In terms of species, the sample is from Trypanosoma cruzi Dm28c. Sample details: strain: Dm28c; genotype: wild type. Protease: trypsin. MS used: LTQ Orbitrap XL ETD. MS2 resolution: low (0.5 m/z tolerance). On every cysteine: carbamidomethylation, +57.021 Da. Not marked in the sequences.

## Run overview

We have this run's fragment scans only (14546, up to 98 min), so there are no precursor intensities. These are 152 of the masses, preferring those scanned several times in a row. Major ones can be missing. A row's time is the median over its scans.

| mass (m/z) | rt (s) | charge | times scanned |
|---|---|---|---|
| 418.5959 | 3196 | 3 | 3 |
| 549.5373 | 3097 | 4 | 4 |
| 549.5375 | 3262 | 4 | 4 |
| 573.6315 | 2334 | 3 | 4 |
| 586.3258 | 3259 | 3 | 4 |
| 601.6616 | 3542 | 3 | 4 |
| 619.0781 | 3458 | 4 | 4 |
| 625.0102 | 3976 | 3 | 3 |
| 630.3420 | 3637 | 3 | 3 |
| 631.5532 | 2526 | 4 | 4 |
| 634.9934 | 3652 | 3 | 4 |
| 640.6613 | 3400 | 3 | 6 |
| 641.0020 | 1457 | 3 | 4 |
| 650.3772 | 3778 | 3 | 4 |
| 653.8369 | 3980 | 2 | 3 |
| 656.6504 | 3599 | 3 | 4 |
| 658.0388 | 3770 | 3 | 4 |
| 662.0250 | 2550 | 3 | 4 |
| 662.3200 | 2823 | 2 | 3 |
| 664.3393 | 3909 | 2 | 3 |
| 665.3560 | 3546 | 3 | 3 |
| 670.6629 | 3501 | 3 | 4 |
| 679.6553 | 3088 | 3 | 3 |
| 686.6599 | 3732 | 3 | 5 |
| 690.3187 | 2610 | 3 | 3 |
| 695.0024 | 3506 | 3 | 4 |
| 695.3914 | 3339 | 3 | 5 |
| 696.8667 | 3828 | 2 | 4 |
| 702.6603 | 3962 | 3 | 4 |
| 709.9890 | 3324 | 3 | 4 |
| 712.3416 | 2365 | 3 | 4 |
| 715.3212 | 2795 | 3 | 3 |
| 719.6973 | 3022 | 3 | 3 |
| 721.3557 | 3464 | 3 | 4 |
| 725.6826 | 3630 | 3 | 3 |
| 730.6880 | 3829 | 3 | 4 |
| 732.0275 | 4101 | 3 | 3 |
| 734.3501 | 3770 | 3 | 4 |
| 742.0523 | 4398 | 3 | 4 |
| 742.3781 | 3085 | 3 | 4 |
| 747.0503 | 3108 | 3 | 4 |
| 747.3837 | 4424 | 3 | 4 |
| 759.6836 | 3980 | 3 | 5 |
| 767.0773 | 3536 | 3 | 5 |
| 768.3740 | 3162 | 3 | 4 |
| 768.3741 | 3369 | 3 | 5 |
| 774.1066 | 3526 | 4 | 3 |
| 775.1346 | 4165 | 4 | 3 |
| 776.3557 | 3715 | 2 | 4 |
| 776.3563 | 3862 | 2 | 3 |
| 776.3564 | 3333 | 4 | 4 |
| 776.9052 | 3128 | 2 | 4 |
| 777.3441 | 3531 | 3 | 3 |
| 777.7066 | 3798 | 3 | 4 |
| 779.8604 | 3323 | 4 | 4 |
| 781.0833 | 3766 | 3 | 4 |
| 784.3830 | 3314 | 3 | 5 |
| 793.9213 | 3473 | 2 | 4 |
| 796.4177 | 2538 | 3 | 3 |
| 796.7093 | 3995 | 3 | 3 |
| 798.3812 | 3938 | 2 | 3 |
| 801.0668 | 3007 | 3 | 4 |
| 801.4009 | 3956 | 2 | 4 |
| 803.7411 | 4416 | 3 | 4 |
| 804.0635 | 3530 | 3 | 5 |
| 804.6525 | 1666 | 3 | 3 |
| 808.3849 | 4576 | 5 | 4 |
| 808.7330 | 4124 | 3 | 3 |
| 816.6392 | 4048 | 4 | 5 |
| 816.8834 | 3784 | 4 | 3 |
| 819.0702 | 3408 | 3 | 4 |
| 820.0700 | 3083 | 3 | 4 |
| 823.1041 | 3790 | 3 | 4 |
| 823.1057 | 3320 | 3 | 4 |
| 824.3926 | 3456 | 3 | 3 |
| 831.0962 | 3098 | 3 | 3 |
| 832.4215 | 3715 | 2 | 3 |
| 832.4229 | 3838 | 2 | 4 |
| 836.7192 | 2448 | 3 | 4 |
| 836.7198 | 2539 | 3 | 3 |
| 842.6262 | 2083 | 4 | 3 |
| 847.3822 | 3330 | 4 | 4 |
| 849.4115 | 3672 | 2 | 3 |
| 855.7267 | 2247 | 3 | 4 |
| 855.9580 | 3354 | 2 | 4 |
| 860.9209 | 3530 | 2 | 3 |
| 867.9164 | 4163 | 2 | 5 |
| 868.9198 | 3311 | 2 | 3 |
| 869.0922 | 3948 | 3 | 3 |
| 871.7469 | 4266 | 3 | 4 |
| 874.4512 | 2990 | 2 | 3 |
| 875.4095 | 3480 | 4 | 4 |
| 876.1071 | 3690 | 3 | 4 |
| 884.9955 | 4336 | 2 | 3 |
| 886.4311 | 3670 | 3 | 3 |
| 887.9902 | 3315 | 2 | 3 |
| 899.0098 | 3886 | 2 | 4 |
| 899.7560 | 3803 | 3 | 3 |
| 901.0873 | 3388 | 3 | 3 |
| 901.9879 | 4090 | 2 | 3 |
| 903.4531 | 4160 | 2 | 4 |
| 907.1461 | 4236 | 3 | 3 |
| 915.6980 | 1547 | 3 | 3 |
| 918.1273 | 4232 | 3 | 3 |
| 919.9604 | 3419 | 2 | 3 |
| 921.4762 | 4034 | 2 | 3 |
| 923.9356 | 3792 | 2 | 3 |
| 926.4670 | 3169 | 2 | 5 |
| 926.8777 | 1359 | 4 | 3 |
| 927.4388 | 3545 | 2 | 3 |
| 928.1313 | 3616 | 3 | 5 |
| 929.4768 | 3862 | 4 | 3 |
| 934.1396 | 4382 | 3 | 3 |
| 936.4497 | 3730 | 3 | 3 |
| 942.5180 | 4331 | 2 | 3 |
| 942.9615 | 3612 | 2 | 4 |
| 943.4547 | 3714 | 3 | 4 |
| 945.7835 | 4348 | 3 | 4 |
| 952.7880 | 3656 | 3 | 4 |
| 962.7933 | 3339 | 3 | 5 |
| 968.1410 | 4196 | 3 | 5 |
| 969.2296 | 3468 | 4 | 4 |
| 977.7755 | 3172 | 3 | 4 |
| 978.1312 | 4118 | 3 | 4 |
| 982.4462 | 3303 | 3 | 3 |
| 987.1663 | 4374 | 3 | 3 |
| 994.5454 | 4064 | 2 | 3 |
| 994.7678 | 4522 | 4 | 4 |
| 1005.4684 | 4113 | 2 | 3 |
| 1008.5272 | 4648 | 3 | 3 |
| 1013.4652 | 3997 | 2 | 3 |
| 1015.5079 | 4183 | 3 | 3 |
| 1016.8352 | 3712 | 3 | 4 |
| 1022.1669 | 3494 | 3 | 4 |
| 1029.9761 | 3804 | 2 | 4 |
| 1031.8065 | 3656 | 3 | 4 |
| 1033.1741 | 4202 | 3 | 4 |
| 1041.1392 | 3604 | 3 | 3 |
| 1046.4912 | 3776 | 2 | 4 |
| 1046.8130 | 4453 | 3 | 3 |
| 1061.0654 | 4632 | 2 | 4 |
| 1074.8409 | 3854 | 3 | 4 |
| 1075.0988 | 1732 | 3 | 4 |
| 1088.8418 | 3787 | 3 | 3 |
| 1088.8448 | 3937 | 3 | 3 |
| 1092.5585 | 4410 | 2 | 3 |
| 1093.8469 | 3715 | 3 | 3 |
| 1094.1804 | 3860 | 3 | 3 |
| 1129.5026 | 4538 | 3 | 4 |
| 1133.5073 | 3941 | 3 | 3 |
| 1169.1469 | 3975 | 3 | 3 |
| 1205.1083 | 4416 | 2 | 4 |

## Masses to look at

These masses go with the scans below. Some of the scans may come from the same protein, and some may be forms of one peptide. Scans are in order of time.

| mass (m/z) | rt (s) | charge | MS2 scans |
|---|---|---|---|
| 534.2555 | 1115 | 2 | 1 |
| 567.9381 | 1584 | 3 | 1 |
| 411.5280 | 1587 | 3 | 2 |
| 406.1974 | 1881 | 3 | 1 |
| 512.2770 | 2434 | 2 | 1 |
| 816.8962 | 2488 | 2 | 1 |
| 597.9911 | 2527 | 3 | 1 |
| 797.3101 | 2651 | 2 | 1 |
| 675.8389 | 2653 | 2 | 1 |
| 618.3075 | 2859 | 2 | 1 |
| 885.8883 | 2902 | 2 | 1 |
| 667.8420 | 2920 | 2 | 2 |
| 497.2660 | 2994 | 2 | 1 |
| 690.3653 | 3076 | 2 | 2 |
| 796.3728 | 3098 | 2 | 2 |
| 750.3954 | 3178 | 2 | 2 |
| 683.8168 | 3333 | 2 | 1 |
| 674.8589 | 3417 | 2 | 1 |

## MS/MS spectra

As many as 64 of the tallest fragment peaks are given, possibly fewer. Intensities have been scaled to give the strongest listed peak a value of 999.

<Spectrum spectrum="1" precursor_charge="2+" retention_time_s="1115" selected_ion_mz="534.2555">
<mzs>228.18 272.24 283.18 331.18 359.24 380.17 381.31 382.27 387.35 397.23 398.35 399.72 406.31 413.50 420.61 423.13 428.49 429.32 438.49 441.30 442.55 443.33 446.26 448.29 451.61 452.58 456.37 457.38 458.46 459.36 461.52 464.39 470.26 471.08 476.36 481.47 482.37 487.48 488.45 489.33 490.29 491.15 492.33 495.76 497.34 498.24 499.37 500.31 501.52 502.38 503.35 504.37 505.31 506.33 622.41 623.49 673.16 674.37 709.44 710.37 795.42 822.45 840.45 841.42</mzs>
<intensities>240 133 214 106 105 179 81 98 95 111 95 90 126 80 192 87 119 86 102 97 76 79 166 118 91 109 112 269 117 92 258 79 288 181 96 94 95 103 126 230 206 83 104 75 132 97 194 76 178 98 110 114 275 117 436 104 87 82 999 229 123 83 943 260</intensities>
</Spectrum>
Assigned peaks: y4+ (406.31) | y6+ (622.41) | y7+ (709.44) | y8+ (840.45) | b3+ (228.18) | b4+ (359.24) | b5+ (446.26) | y8-H2O+ (822.45) | y6+ iso1 (623.49) | y7+ iso1 (710.37) | y8+ iso1 (841.42)
Call: AGVMSSEGTTK [near certain]
Source protein: Ribonucleoside-diphosphate reductase small chain (TCDM_08240, V5ASN2)

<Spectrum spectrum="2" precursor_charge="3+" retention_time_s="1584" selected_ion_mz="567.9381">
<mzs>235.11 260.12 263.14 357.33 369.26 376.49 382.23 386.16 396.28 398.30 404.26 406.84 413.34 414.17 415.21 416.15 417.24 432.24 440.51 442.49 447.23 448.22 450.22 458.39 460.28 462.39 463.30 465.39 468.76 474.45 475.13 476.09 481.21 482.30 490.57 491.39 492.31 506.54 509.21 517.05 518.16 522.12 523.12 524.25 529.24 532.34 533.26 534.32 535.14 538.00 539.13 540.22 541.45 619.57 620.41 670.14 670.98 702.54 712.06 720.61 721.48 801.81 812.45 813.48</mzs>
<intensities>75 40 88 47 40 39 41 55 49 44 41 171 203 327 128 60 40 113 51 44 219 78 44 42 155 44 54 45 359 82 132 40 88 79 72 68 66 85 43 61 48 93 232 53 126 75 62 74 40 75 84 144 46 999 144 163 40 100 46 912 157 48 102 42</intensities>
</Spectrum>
Assigned peaks: y7+ (812.45) | y7++ (406.84) | y10++ (506.54) | y12++ (619.57) | y12+++ (413.34) | y13++ (670.14) | y14++ (720.61) | b2+ (263.14) | b11++ (523.12) | y9-H2O++ (468.76) | a2+ (235.11) | b4-H2O+ or y13+++ (447.23) | y7+ iso1 (813.48)
Call: VYTTPEGAAPGCHVSR [near certain]
Source protein: Elongation of fatty acids protein (TCDM_05391, V5BIX9)

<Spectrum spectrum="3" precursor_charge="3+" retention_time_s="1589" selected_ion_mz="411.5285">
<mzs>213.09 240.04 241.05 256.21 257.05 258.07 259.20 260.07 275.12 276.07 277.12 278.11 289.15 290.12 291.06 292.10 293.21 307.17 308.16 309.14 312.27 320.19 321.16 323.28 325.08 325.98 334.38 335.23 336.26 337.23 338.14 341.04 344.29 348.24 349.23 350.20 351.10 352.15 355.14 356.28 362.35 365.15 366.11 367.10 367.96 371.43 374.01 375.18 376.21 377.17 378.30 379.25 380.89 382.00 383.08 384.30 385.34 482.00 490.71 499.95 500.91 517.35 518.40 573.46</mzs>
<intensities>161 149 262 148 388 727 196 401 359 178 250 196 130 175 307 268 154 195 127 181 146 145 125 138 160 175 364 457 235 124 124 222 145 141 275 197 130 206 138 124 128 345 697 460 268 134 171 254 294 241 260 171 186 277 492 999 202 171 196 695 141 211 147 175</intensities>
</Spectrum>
Assigned peaks: y4+ (517.35) | y5++ (323.28) | y6++ (374.01) | y8++ (499.95) | y9++ (573.46)
Call: SM(ox)DHTQWLAK [very likely]
Source protein: Putative glutamamyl carboxypeptidase (C4B63_462g10, A0A2V2UFG1)

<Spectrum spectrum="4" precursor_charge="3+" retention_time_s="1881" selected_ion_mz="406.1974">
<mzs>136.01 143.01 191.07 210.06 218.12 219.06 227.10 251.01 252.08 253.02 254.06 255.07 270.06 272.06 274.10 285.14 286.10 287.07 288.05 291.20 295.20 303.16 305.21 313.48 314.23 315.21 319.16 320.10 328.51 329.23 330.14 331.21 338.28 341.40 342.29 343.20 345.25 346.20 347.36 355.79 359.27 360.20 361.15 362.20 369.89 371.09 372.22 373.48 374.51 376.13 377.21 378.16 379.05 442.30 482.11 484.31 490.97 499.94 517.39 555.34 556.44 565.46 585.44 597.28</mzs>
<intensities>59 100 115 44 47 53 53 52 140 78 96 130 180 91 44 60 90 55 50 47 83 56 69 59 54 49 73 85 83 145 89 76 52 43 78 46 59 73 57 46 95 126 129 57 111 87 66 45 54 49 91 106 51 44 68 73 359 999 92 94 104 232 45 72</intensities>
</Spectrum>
Compared with scan 3, this peptide measures about 15.99 Da lighter. Shared peaks include scan 3's y4+ and y8++. Shifted by that mass, divided by the ion's charge: scan 3's y9++ to 565.46.
Assigned peaks: y2+ (218.12) | y4+ (517.39) | y8++ (499.94) | y9++ (565.46) | b2+ (219.06) | a2+ (191.07) | y8-H2O++ or b8-H2O++ (490.97)
Call: SMDHTQWLAK [near certain]
Source protein: Putative glutamamyl carboxypeptidase (C4B63_462g10, A0A2V2UFG1)

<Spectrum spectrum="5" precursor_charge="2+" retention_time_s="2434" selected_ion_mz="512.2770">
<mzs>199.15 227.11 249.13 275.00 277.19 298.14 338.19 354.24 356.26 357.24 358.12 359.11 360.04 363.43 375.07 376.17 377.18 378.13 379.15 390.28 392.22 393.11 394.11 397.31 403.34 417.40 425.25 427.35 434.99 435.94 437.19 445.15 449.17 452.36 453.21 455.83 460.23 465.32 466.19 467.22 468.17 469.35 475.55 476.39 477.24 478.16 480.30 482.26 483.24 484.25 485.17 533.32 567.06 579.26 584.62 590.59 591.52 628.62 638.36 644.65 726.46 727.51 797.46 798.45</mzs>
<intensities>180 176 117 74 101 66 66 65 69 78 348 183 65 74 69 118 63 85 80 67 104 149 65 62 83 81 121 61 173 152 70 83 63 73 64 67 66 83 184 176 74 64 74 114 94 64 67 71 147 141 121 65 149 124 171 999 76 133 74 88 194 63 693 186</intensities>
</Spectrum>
Assigned peaks: y5+ (579.26) | y6+ (726.46) | y7+ (797.46) | b2+ (227.11) | b3+ (298.14) | b4+ (445.15) | b4-H2O+ (427.35) | a2+ (199.15) | y6+ iso1 (727.51) | y7+ iso1 (798.45)
Call: LIAFDTTSR [likely]
Source protein: a variant or close relative of Putative glutamamyl carboxypeptidase (C4B63_462g10, A0A2V2UFG1), if the peptide is right

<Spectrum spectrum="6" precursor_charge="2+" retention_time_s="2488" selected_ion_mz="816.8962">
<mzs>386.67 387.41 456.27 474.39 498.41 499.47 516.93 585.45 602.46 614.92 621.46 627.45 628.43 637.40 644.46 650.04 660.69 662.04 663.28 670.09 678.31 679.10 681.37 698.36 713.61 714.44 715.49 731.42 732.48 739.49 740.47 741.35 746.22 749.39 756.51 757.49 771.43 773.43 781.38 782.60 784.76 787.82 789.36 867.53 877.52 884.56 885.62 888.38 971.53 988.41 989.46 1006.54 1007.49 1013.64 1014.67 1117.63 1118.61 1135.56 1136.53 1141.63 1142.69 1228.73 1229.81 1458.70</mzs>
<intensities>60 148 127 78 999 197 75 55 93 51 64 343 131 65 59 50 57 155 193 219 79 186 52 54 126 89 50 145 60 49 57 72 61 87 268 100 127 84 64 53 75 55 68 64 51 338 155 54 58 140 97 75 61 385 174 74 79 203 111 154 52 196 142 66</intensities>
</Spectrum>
Assigned peaks: y4+ (498.41) | y5+ (627.45) | y6+ (756.51) | y7+ (884.56) | y8+ (1013.64) | y9+ (1141.63) | y10+ (1228.73) | y10++ (614.92) | y11++ (679.10) | b6+ (749.39) | b7+ (877.52) | b8+ (1006.54) | b9+ (1135.56) | b12+ (1458.70) | y6-NH3+ (739.49) | y7-NH3+ (867.53) | y11-H2O++ (670.09) | b4-H2O+ (474.39) | b5-H2O+ (602.46) | b6-H2O+ (731.42) | b8-H2O+ (988.41) | b9-H2O+ (1117.63) | b9-NH3+ (1118.61) | y4+ iso1 (499.47) | y5+ iso1 (628.43) | y6+ iso1 (757.49) | y7+ iso1 (885.62) | b8+ iso1 (1007.49) | y8+ iso1 (1014.67) | b9+ iso1 (1136.53) | y9+ iso1 (1142.69) | y10+ iso1 (1229.81)
Call: EFQSQEQEEPLLR [near certain]
Source protein: Ribonucleoside-diphosphate reductase small chain (TCDM_08240, V5ASN2)

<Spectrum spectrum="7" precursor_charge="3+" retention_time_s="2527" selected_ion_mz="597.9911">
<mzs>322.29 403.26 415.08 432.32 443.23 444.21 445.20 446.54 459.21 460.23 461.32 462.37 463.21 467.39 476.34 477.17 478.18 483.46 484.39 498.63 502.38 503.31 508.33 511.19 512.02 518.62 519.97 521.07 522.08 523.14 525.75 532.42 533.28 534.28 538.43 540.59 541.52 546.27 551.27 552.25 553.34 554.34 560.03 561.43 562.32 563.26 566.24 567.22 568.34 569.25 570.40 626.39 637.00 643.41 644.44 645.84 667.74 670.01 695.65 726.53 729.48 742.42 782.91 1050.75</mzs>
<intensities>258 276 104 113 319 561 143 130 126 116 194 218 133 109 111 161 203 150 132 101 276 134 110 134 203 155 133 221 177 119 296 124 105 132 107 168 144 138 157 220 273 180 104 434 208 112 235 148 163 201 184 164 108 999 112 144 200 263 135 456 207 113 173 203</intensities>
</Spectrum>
Assigned peaks: y5+ (546.27) | y6+ (643.41) | y7+ (742.42) | y13++ (670.01) | y14++ (726.53) | y15++ (782.91) | b10++ (476.34) | b11++ (525.75) | y12++ or y6-NH3+ (626.39) | y6+ iso1 (644.44)
Call: GGIILSGHTDVVPVDGQK [very likely]
Source protein: Putative glutamamyl carboxypeptidase (C4B63_462g10, A0A2V2UFG1)

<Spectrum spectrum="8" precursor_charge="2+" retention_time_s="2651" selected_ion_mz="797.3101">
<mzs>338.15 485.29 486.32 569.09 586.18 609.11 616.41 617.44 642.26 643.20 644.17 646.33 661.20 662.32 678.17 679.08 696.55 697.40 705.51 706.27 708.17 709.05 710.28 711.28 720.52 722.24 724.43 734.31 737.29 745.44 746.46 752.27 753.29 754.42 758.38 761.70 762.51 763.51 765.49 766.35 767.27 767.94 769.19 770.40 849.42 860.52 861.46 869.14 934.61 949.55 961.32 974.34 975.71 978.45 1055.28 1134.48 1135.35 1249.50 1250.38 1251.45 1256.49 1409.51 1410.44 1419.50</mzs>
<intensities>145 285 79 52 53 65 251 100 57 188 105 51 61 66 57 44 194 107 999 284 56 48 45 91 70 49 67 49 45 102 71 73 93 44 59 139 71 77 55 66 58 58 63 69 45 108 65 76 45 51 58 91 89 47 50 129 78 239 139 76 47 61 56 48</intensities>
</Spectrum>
Assigned peaks: y2+ (338.15) | y3+ (485.29) | y4+ (616.41) | y5+ (745.44) | y6+ (860.52) | y7+ (974.34) | y8+ (1134.48) | y9+ (1249.50) | y10+ (1409.51) | y10++ (705.51) | y11++ (761.70) | b6+ (734.31) | b7+ (849.42) | b8+ (978.45) | b10+ (1256.49) | b11+ (1419.50) | y10-H2O++ (696.55) | b8-NH3+ (961.32) | y3+ iso1 (486.32) | y4+ iso1 (617.44) | y6+ iso1 (861.46) | y8+ iso1 (1135.35) | y9+ iso1 (1250.38) | y10+ iso1 (1410.44)
Call: ALCDCNDEMFYR [near certain]
Source protein: Elongation of fatty acids protein (TCDM_05391, V5BIX9)

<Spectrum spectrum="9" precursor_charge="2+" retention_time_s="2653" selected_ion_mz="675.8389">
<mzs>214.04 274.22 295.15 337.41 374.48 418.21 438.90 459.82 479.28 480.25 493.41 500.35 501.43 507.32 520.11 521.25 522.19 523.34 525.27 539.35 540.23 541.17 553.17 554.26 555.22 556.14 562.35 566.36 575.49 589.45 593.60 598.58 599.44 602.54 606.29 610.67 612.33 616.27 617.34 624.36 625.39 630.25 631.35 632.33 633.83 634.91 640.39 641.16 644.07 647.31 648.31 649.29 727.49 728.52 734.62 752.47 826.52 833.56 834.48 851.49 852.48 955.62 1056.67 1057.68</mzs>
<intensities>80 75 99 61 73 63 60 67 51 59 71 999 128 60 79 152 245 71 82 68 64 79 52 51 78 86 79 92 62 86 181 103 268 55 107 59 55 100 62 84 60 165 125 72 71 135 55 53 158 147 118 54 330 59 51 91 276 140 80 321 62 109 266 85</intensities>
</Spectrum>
Assigned peaks: y2+ (274.22) | y4+ (500.35) | y5+ (599.44) | y6+ (727.49) | y7+ (826.52) | y8+ (955.62) | y9+ (1056.67) | y10++ (602.54) | b2+ (295.15) | b4+ (525.27) | b5+ (624.36) | b6+ (752.47) | b7+ (851.49) | b4-H2O+ (507.32) | b5-H2O+ (606.29) | b7-H2O+ (833.56) | y4+ iso1 (501.43) | y6+ iso1 (728.52) | b7+ iso1 (852.48) | y9+ iso1 (1057.68)
Call: FM(ox)TEVQVPEVR [near certain]
Source protein: Ribonucleoside-diphosphate reductase small chain (TCDM_08240, V5ASN2)

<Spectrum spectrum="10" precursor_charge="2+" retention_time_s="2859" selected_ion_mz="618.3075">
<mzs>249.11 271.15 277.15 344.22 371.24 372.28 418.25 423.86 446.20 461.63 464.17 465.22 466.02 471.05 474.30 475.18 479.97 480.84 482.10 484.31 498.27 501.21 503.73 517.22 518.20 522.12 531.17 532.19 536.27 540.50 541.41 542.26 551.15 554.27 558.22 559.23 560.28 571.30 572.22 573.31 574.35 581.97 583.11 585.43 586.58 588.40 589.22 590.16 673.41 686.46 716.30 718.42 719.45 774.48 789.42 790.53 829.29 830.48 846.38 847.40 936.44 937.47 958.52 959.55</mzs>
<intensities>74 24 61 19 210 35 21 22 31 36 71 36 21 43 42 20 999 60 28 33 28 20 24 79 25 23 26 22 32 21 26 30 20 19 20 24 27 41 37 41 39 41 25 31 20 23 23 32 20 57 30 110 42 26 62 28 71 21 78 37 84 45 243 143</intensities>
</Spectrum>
Assigned peaks: y3+ (371.24) | y4+ (484.31) | y5+ (571.30) | y6+ (686.46) | y7+ (846.38) | y8+ (959.55) | y8++ (479.97) | b2+ (277.15) | a2+ (249.11)
Call: EFICDSIPVR [near certain]
Source protein: Ribonucleoside-diphosphate reductase small chain (TCDM_08240, V5ASN2)

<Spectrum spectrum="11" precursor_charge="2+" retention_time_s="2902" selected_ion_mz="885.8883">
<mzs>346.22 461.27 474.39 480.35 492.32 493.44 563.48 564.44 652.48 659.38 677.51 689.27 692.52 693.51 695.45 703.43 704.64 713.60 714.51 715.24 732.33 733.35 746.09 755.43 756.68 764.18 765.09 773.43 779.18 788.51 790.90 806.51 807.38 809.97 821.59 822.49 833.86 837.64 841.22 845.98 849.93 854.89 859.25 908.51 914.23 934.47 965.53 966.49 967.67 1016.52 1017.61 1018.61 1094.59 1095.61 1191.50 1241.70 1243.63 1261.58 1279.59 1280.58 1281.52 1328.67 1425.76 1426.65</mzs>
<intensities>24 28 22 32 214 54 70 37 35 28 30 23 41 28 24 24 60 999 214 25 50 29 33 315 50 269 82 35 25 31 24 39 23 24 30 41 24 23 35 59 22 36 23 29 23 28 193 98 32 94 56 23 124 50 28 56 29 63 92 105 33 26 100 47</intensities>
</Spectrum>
Assigned peaks: y4+ (492.32) | y5+ (563.48) | y6+ (692.52) | y7+ (821.59) | y8+ (908.51) | y9+ (965.53) | y10+ (1094.59) | y11+ (1241.70) | y12+ (1328.67) | y13+ (1425.76) | y13++ (713.60) | y14++ (764.18) | b3+ (346.22) | b6+ (677.51) | b7+ (806.51) | b12+ (1279.59) | b6-H2O+ (659.38) | b7-H2O+ (788.51) | b12-H2O+ (1261.58) | y4+ iso1 (493.44) | b7+ iso1 (807.38) | y9+ iso1 (966.49) | y10+ iso1 (1095.61) | y13+ iso1 (1426.65)
Call: DETPSFEGSEEAPFTK [near certain]
Source protein: Putative glutamamyl carboxypeptidase (C4B63_462g10, A0A2V2UFG1)

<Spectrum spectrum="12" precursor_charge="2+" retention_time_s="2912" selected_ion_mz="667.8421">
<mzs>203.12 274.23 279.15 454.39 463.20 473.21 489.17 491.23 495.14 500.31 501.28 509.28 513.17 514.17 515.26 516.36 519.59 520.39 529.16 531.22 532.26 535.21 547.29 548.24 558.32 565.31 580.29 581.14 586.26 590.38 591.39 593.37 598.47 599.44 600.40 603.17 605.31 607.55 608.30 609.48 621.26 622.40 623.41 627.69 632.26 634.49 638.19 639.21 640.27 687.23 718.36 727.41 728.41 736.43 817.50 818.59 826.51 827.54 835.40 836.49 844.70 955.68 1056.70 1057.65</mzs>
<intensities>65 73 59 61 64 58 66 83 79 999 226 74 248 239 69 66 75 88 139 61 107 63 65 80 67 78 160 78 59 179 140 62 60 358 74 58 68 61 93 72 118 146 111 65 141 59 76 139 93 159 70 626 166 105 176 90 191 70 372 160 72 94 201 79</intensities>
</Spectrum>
Against scan 9, the neutral mass is about 15.99 Da lighter. The peaks in common include scan 9's y2+, y4+, y5+, y6+, y7+, y8+ and y9+. Shifted by that mass: scan 9's b2+ to 279.15, b4+ to 509.28, b5+ to 608.30, b6+ to 736.43, b7+ to 835.40.
Assigned peaks: y2+ (274.23) | y4+ (500.31) | y5+ (599.44) | y6+ (727.41) | y7+ (826.51) | y8+ (955.68) | y9+ (1056.70) | y9++ (529.16) | b2+ (279.15) | b4+ (509.28) | b5+ (608.30) | b6+ (736.43) | b7+ (835.40) | b4-H2O+ (491.23) | b5-H2O+ (590.38) | b6-H2O+ (718.36) | b7-H2O+ (817.50) | a5+ (580.29) | y4+ iso1 (501.28) | y5+ iso1 (600.40) | y6+ iso1 (728.41) | b7-H2O+ iso1 (818.59) | y7+ iso1 (827.54) | b7+ iso1 (836.49) | y9+ iso1 (1057.65)
Call: FMTEVQVPEVR [near certain]
Source protein: Ribonucleoside-diphosphate reductase small chain (TCDM_08240, V5ASN2)

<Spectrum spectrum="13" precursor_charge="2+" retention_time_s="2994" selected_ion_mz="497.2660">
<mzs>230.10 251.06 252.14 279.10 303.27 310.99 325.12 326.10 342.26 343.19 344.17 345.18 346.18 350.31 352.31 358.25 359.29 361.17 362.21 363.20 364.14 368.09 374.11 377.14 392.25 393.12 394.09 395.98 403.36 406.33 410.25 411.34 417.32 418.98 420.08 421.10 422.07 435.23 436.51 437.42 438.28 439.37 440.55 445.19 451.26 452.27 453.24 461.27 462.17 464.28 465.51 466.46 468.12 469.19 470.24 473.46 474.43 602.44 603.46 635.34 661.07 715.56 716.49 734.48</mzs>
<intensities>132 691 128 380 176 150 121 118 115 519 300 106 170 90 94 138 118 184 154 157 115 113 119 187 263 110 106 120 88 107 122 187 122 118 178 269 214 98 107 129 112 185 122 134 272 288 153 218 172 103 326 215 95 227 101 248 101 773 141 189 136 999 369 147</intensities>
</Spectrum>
Assigned peaks: y3+ (303.27) | y5+ (473.46) | y6+ (602.44) | y7+ (715.56) | b2+ (279.10) | b3+ (392.25) | a2+ (251.06) | y5+ iso1 (474.43) | y6+ iso1 (603.46) | y7+ iso1 (716.49)
Call: DYLEGLGVK [very likely]
Source protein: Putative glutamamyl carboxypeptidase (C4B63_462g10, A0A2V2UFG1)

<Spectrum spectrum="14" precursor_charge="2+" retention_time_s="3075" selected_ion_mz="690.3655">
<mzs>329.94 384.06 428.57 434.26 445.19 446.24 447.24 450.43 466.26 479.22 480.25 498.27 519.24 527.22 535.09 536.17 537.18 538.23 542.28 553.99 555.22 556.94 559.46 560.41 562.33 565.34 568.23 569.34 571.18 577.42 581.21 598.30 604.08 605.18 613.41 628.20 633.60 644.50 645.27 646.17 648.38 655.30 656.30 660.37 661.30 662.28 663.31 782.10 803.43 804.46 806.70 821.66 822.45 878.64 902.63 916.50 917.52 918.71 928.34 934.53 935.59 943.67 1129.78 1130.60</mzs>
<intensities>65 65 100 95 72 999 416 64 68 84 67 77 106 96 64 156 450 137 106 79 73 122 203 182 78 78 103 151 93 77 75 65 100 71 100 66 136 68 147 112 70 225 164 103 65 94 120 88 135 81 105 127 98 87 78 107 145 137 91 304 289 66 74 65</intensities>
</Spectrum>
Assigned peaks: y4+ (446.24) | y5+ (559.46) | y10+ (1129.78) | y10++ (565.34) | b4+ (479.22) | b7+ (821.66) | b8+ (934.53) | y5-NH3+ (542.28) | b5-H2O+ (562.33) | b7-H2O+ (803.43) | b8-H2O+ (916.50) | b8-NH3+ (917.52) | y4+ iso1 (447.24) | y10+ iso1 (1130.60)
Call: SYVETQLLPAMK [very likely]
Source protein: Putative glutamamyl carboxypeptidase (C4B63_462g10, A0A2V2UFG1)

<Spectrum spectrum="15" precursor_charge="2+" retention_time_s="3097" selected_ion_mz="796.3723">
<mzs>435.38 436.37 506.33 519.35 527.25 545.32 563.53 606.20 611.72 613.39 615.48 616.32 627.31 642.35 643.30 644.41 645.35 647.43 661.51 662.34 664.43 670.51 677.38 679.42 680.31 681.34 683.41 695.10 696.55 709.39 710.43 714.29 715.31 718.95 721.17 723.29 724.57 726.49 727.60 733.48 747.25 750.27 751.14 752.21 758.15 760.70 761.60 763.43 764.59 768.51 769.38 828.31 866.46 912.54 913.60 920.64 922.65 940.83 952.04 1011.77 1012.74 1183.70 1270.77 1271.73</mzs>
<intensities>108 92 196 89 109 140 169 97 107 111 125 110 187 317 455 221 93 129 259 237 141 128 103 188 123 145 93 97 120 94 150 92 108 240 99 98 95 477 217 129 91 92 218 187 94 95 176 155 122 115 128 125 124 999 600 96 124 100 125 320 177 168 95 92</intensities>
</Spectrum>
Assigned peaks: y3+ (435.38) | y6+ (726.49) | y8+ (912.54) | y9+ (1011.77) | y11+ (1183.70) | y12+ (1270.77) | y13++ (679.42) | b9+ (866.46) | y4+ or y9++ (506.33) | y6+ iso1 (727.60) | y8+ iso1 (913.60) | y9+ iso1 (1012.74) | y12+ iso1 (1271.73)
Call: FSSSGDVGEGYAFLR [near certain]
Source protein: DNA sliding clamp PCNA (TCDM_03151, V5DL99)

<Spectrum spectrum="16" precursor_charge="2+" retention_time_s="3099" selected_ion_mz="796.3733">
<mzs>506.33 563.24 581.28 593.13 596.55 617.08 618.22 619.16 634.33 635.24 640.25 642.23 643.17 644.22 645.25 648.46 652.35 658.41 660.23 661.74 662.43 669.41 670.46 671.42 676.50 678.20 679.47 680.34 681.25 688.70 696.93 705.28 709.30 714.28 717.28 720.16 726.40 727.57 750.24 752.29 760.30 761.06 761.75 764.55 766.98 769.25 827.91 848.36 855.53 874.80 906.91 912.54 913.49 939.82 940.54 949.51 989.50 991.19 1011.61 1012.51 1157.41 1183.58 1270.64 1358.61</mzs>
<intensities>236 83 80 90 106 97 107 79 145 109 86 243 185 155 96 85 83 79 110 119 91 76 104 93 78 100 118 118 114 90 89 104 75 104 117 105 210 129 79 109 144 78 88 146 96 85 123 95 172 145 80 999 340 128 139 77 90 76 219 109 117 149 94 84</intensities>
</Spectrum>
Same precursor as scan 15 and at about the same time. Recurring here: scan 15's y6+, y8+, y9+, y11+, y12+ and y13++.
Assigned peaks: y4+ (506.33) | y5+ (669.41) | y6+ (726.40) | y7+ (855.53) | y8+ (912.54) | y9+ (1011.61) | y11+ (1183.58) | y12+ (1270.64) | y13++ (679.47) | b6+ (581.28) | b12+ (1157.41) | b6-H2O+ (563.24) | b9-H2O+ (848.36) | y5-NH3+ or a7+ (652.35) | y6+ iso1 (727.57) | y8+ iso1 (913.49) | y9+ iso1 (1012.51)
Call: FSSSGDVGEGYAFLR [near certain]
Source protein: DNA sliding clamp PCNA (TCDM_03151, V5DL99)

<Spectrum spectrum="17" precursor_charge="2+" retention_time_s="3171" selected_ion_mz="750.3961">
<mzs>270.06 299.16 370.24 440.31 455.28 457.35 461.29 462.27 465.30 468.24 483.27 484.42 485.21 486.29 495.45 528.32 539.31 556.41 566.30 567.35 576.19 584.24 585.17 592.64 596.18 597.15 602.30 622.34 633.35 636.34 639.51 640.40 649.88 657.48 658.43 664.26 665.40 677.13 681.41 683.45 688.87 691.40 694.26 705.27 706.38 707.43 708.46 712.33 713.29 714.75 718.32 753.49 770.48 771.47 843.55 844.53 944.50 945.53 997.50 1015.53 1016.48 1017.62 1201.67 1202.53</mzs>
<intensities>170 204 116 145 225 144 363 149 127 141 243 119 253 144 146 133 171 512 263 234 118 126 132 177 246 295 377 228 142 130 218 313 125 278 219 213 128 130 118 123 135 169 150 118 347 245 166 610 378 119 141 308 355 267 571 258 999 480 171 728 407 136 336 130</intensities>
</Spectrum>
Assigned peaks: y5+ (461.29) | y7+ (633.35) | y9+ (843.55) | y10+ (944.50) | y11+ (1015.53) | y12+ (1201.67) | b3+ (299.16) | b4+ (485.21) | b5+ (556.41) | b6+ (657.48) | b7+ (770.48) | b4-NH3+ (468.24) | b5-NH3+ (539.31) | b6-NH3+ (640.40) | a4+ (457.35) | a5+ (528.32) | y5+ iso1 (462.27) | y9+ iso1 (844.53) | y10+ iso1 (945.53) | y11+ iso1 (1016.48) | y12+ iso1 (1202.53)
Call: ANLWATLPGDGGVTK [near certain]
Source protein: Putative glutamamyl carboxypeptidase (C4B63_462g10, A0A2V2UFG1)

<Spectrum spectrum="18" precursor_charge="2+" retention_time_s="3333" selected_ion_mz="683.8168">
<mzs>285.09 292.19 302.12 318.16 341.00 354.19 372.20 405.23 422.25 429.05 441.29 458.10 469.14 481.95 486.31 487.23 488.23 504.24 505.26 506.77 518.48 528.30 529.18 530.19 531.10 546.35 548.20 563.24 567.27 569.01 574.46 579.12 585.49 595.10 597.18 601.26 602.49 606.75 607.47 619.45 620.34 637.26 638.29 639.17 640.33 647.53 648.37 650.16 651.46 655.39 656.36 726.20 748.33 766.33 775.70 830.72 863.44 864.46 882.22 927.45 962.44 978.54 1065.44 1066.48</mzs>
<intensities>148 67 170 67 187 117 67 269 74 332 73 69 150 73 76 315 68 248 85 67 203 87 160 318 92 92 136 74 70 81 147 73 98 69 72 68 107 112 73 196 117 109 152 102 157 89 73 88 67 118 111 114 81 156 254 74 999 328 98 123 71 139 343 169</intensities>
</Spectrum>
Assigned peaks: y3+ (405.23) | y5+ (619.45) | y6+ (766.33) | y7+ (863.44) | y8+ (978.54) | y9+ (1065.44) | b2+ (302.12) | b4+ (504.24) | b5+ (601.26) | b6+ (748.33) | b8+ (962.44) | b4-H2O+ (486.31) | b4+ iso1 (505.26) | y7+ iso1 (864.46) | y9+ iso1 (1066.48)
Call: WDSDPFTLTER [near certain]
Source protein: Putative glutamamyl carboxypeptidase (C4B63_462g10, A0A2V2UFG1)

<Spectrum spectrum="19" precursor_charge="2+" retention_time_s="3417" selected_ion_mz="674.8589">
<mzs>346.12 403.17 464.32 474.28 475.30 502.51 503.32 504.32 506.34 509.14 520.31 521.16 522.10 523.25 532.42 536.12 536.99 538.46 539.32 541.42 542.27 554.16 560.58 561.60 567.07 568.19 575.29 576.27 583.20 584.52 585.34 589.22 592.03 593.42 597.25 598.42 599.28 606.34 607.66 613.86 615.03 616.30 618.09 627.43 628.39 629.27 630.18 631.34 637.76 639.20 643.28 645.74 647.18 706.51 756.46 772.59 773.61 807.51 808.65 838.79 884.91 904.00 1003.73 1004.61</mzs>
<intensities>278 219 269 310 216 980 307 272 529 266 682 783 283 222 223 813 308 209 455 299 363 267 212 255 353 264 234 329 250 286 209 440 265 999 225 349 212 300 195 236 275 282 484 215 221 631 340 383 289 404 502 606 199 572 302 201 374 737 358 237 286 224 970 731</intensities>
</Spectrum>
Assigned peaks: y4+ (506.34) | y5+ (593.42) | y6+ (706.51) | y7+ (807.51) | y9+ (1003.73) | y9++ (502.51) | y10++ (567.07) | b3+ (346.12) | b5+ (542.27) | b6+ (643.28) | b7+ (756.46) | y7+ iso1 (808.65) | y9+ iso1 (1004.61)
Call: TDEPVTLSFALR [near certain]
Source protein: DNA sliding clamp PCNA (TCDM_03151, V5DL99)

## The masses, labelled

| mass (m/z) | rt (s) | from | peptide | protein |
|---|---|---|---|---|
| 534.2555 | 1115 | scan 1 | AGVMSSEGTTK | Ribonucleoside-diphosphate reductase small chain (V5ASN2) |
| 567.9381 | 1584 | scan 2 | VYTTPEGAAPGCHVSR | Elongation of fatty acids protein (V5BIX9) |
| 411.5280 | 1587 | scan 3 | SM(ox)DHTQWLAK | Putative glutamamyl carboxypeptidase (A0A2V2UFG1) |
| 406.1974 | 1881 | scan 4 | SMDHTQWLAK | Putative glutamamyl carboxypeptidase (A0A2V2UFG1) |
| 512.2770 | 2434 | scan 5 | LIAFDTTSR (uncertain) | a variant or close relative of Putative glutamamyl carboxypeptidase (A0A2V2UFG1), if the peptide is right |
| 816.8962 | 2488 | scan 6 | EFQSQEQEEPLLR | Ribonucleoside-diphosphate reductase small chain (V5ASN2) |
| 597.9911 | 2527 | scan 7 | GGIILSGHTDVVPVDGQK | Putative glutamamyl carboxypeptidase (A0A2V2UFG1) |
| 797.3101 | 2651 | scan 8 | ALCDCNDEMFYR | Elongation of fatty acids protein (V5BIX9) |
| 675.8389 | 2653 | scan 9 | FM(ox)TEVQVPEVR | Ribonucleoside-diphosphate reductase small chain (V5ASN2) |
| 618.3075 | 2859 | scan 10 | EFICDSIPVR | Ribonucleoside-diphosphate reductase small chain (V5ASN2) |
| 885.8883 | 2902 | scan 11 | DETPSFEGSEEAPFTK | Putative glutamamyl carboxypeptidase (A0A2V2UFG1) |
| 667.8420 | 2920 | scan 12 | FMTEVQVPEVR | Ribonucleoside-diphosphate reductase small chain (V5ASN2) |
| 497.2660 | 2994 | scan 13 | DYLEGLGVK | Putative glutamamyl carboxypeptidase (A0A2V2UFG1) |
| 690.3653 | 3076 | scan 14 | SYVETQLLPAMK | Putative glutamamyl carboxypeptidase (A0A2V2UFG1) |
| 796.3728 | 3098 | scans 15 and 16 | FSSSGDVGEGYAFLR | DNA sliding clamp PCNA (V5DL99) |
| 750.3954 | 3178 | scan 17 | ANLWATLPGDGGVTK | Putative glutamamyl carboxypeptidase (A0A2V2UFG1) |
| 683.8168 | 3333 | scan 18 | WDSDPFTLTER | Putative glutamamyl carboxypeptidase (A0A2V2UFG1) |
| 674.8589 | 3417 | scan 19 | TDEPVTLSFALR | DNA sliding clamp PCNA (V5DL99) |

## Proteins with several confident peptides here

- Scans 1, 6, 9, 10 and 12: 4 peptides of Ribonucleoside-diphosphate reductase small chain (TCDM_08240, V5ASN2). These scans cover residues 9-21, 96-106, 249-258 and 319-329 of its 337 residues.
- Scans 2 and 8: 2 peptides of Elongation of fatty acids protein (TCDM_05391, V5BIX9). These scans cover residues 96-107 and 222-237 of its 279 residues.
- Scans 3, 4, 7, 11, 13, 14, 17 and 18: 7 peptides of Putative glutamamyl carboxypeptidase (C4B63_462g10, A0A2V2UFG1). These scans cover residues 5-14, 35-43, 55-98, 282-293 and 307-322 of its 411 residues. Scan 5 may belong here too.
- Scans 15, 16 and 19: 2 peptides of DNA sliding clamp PCNA (TCDM_03151, V5DL99). These scans cover residues 169-183 and 229-240 of its 289 residues.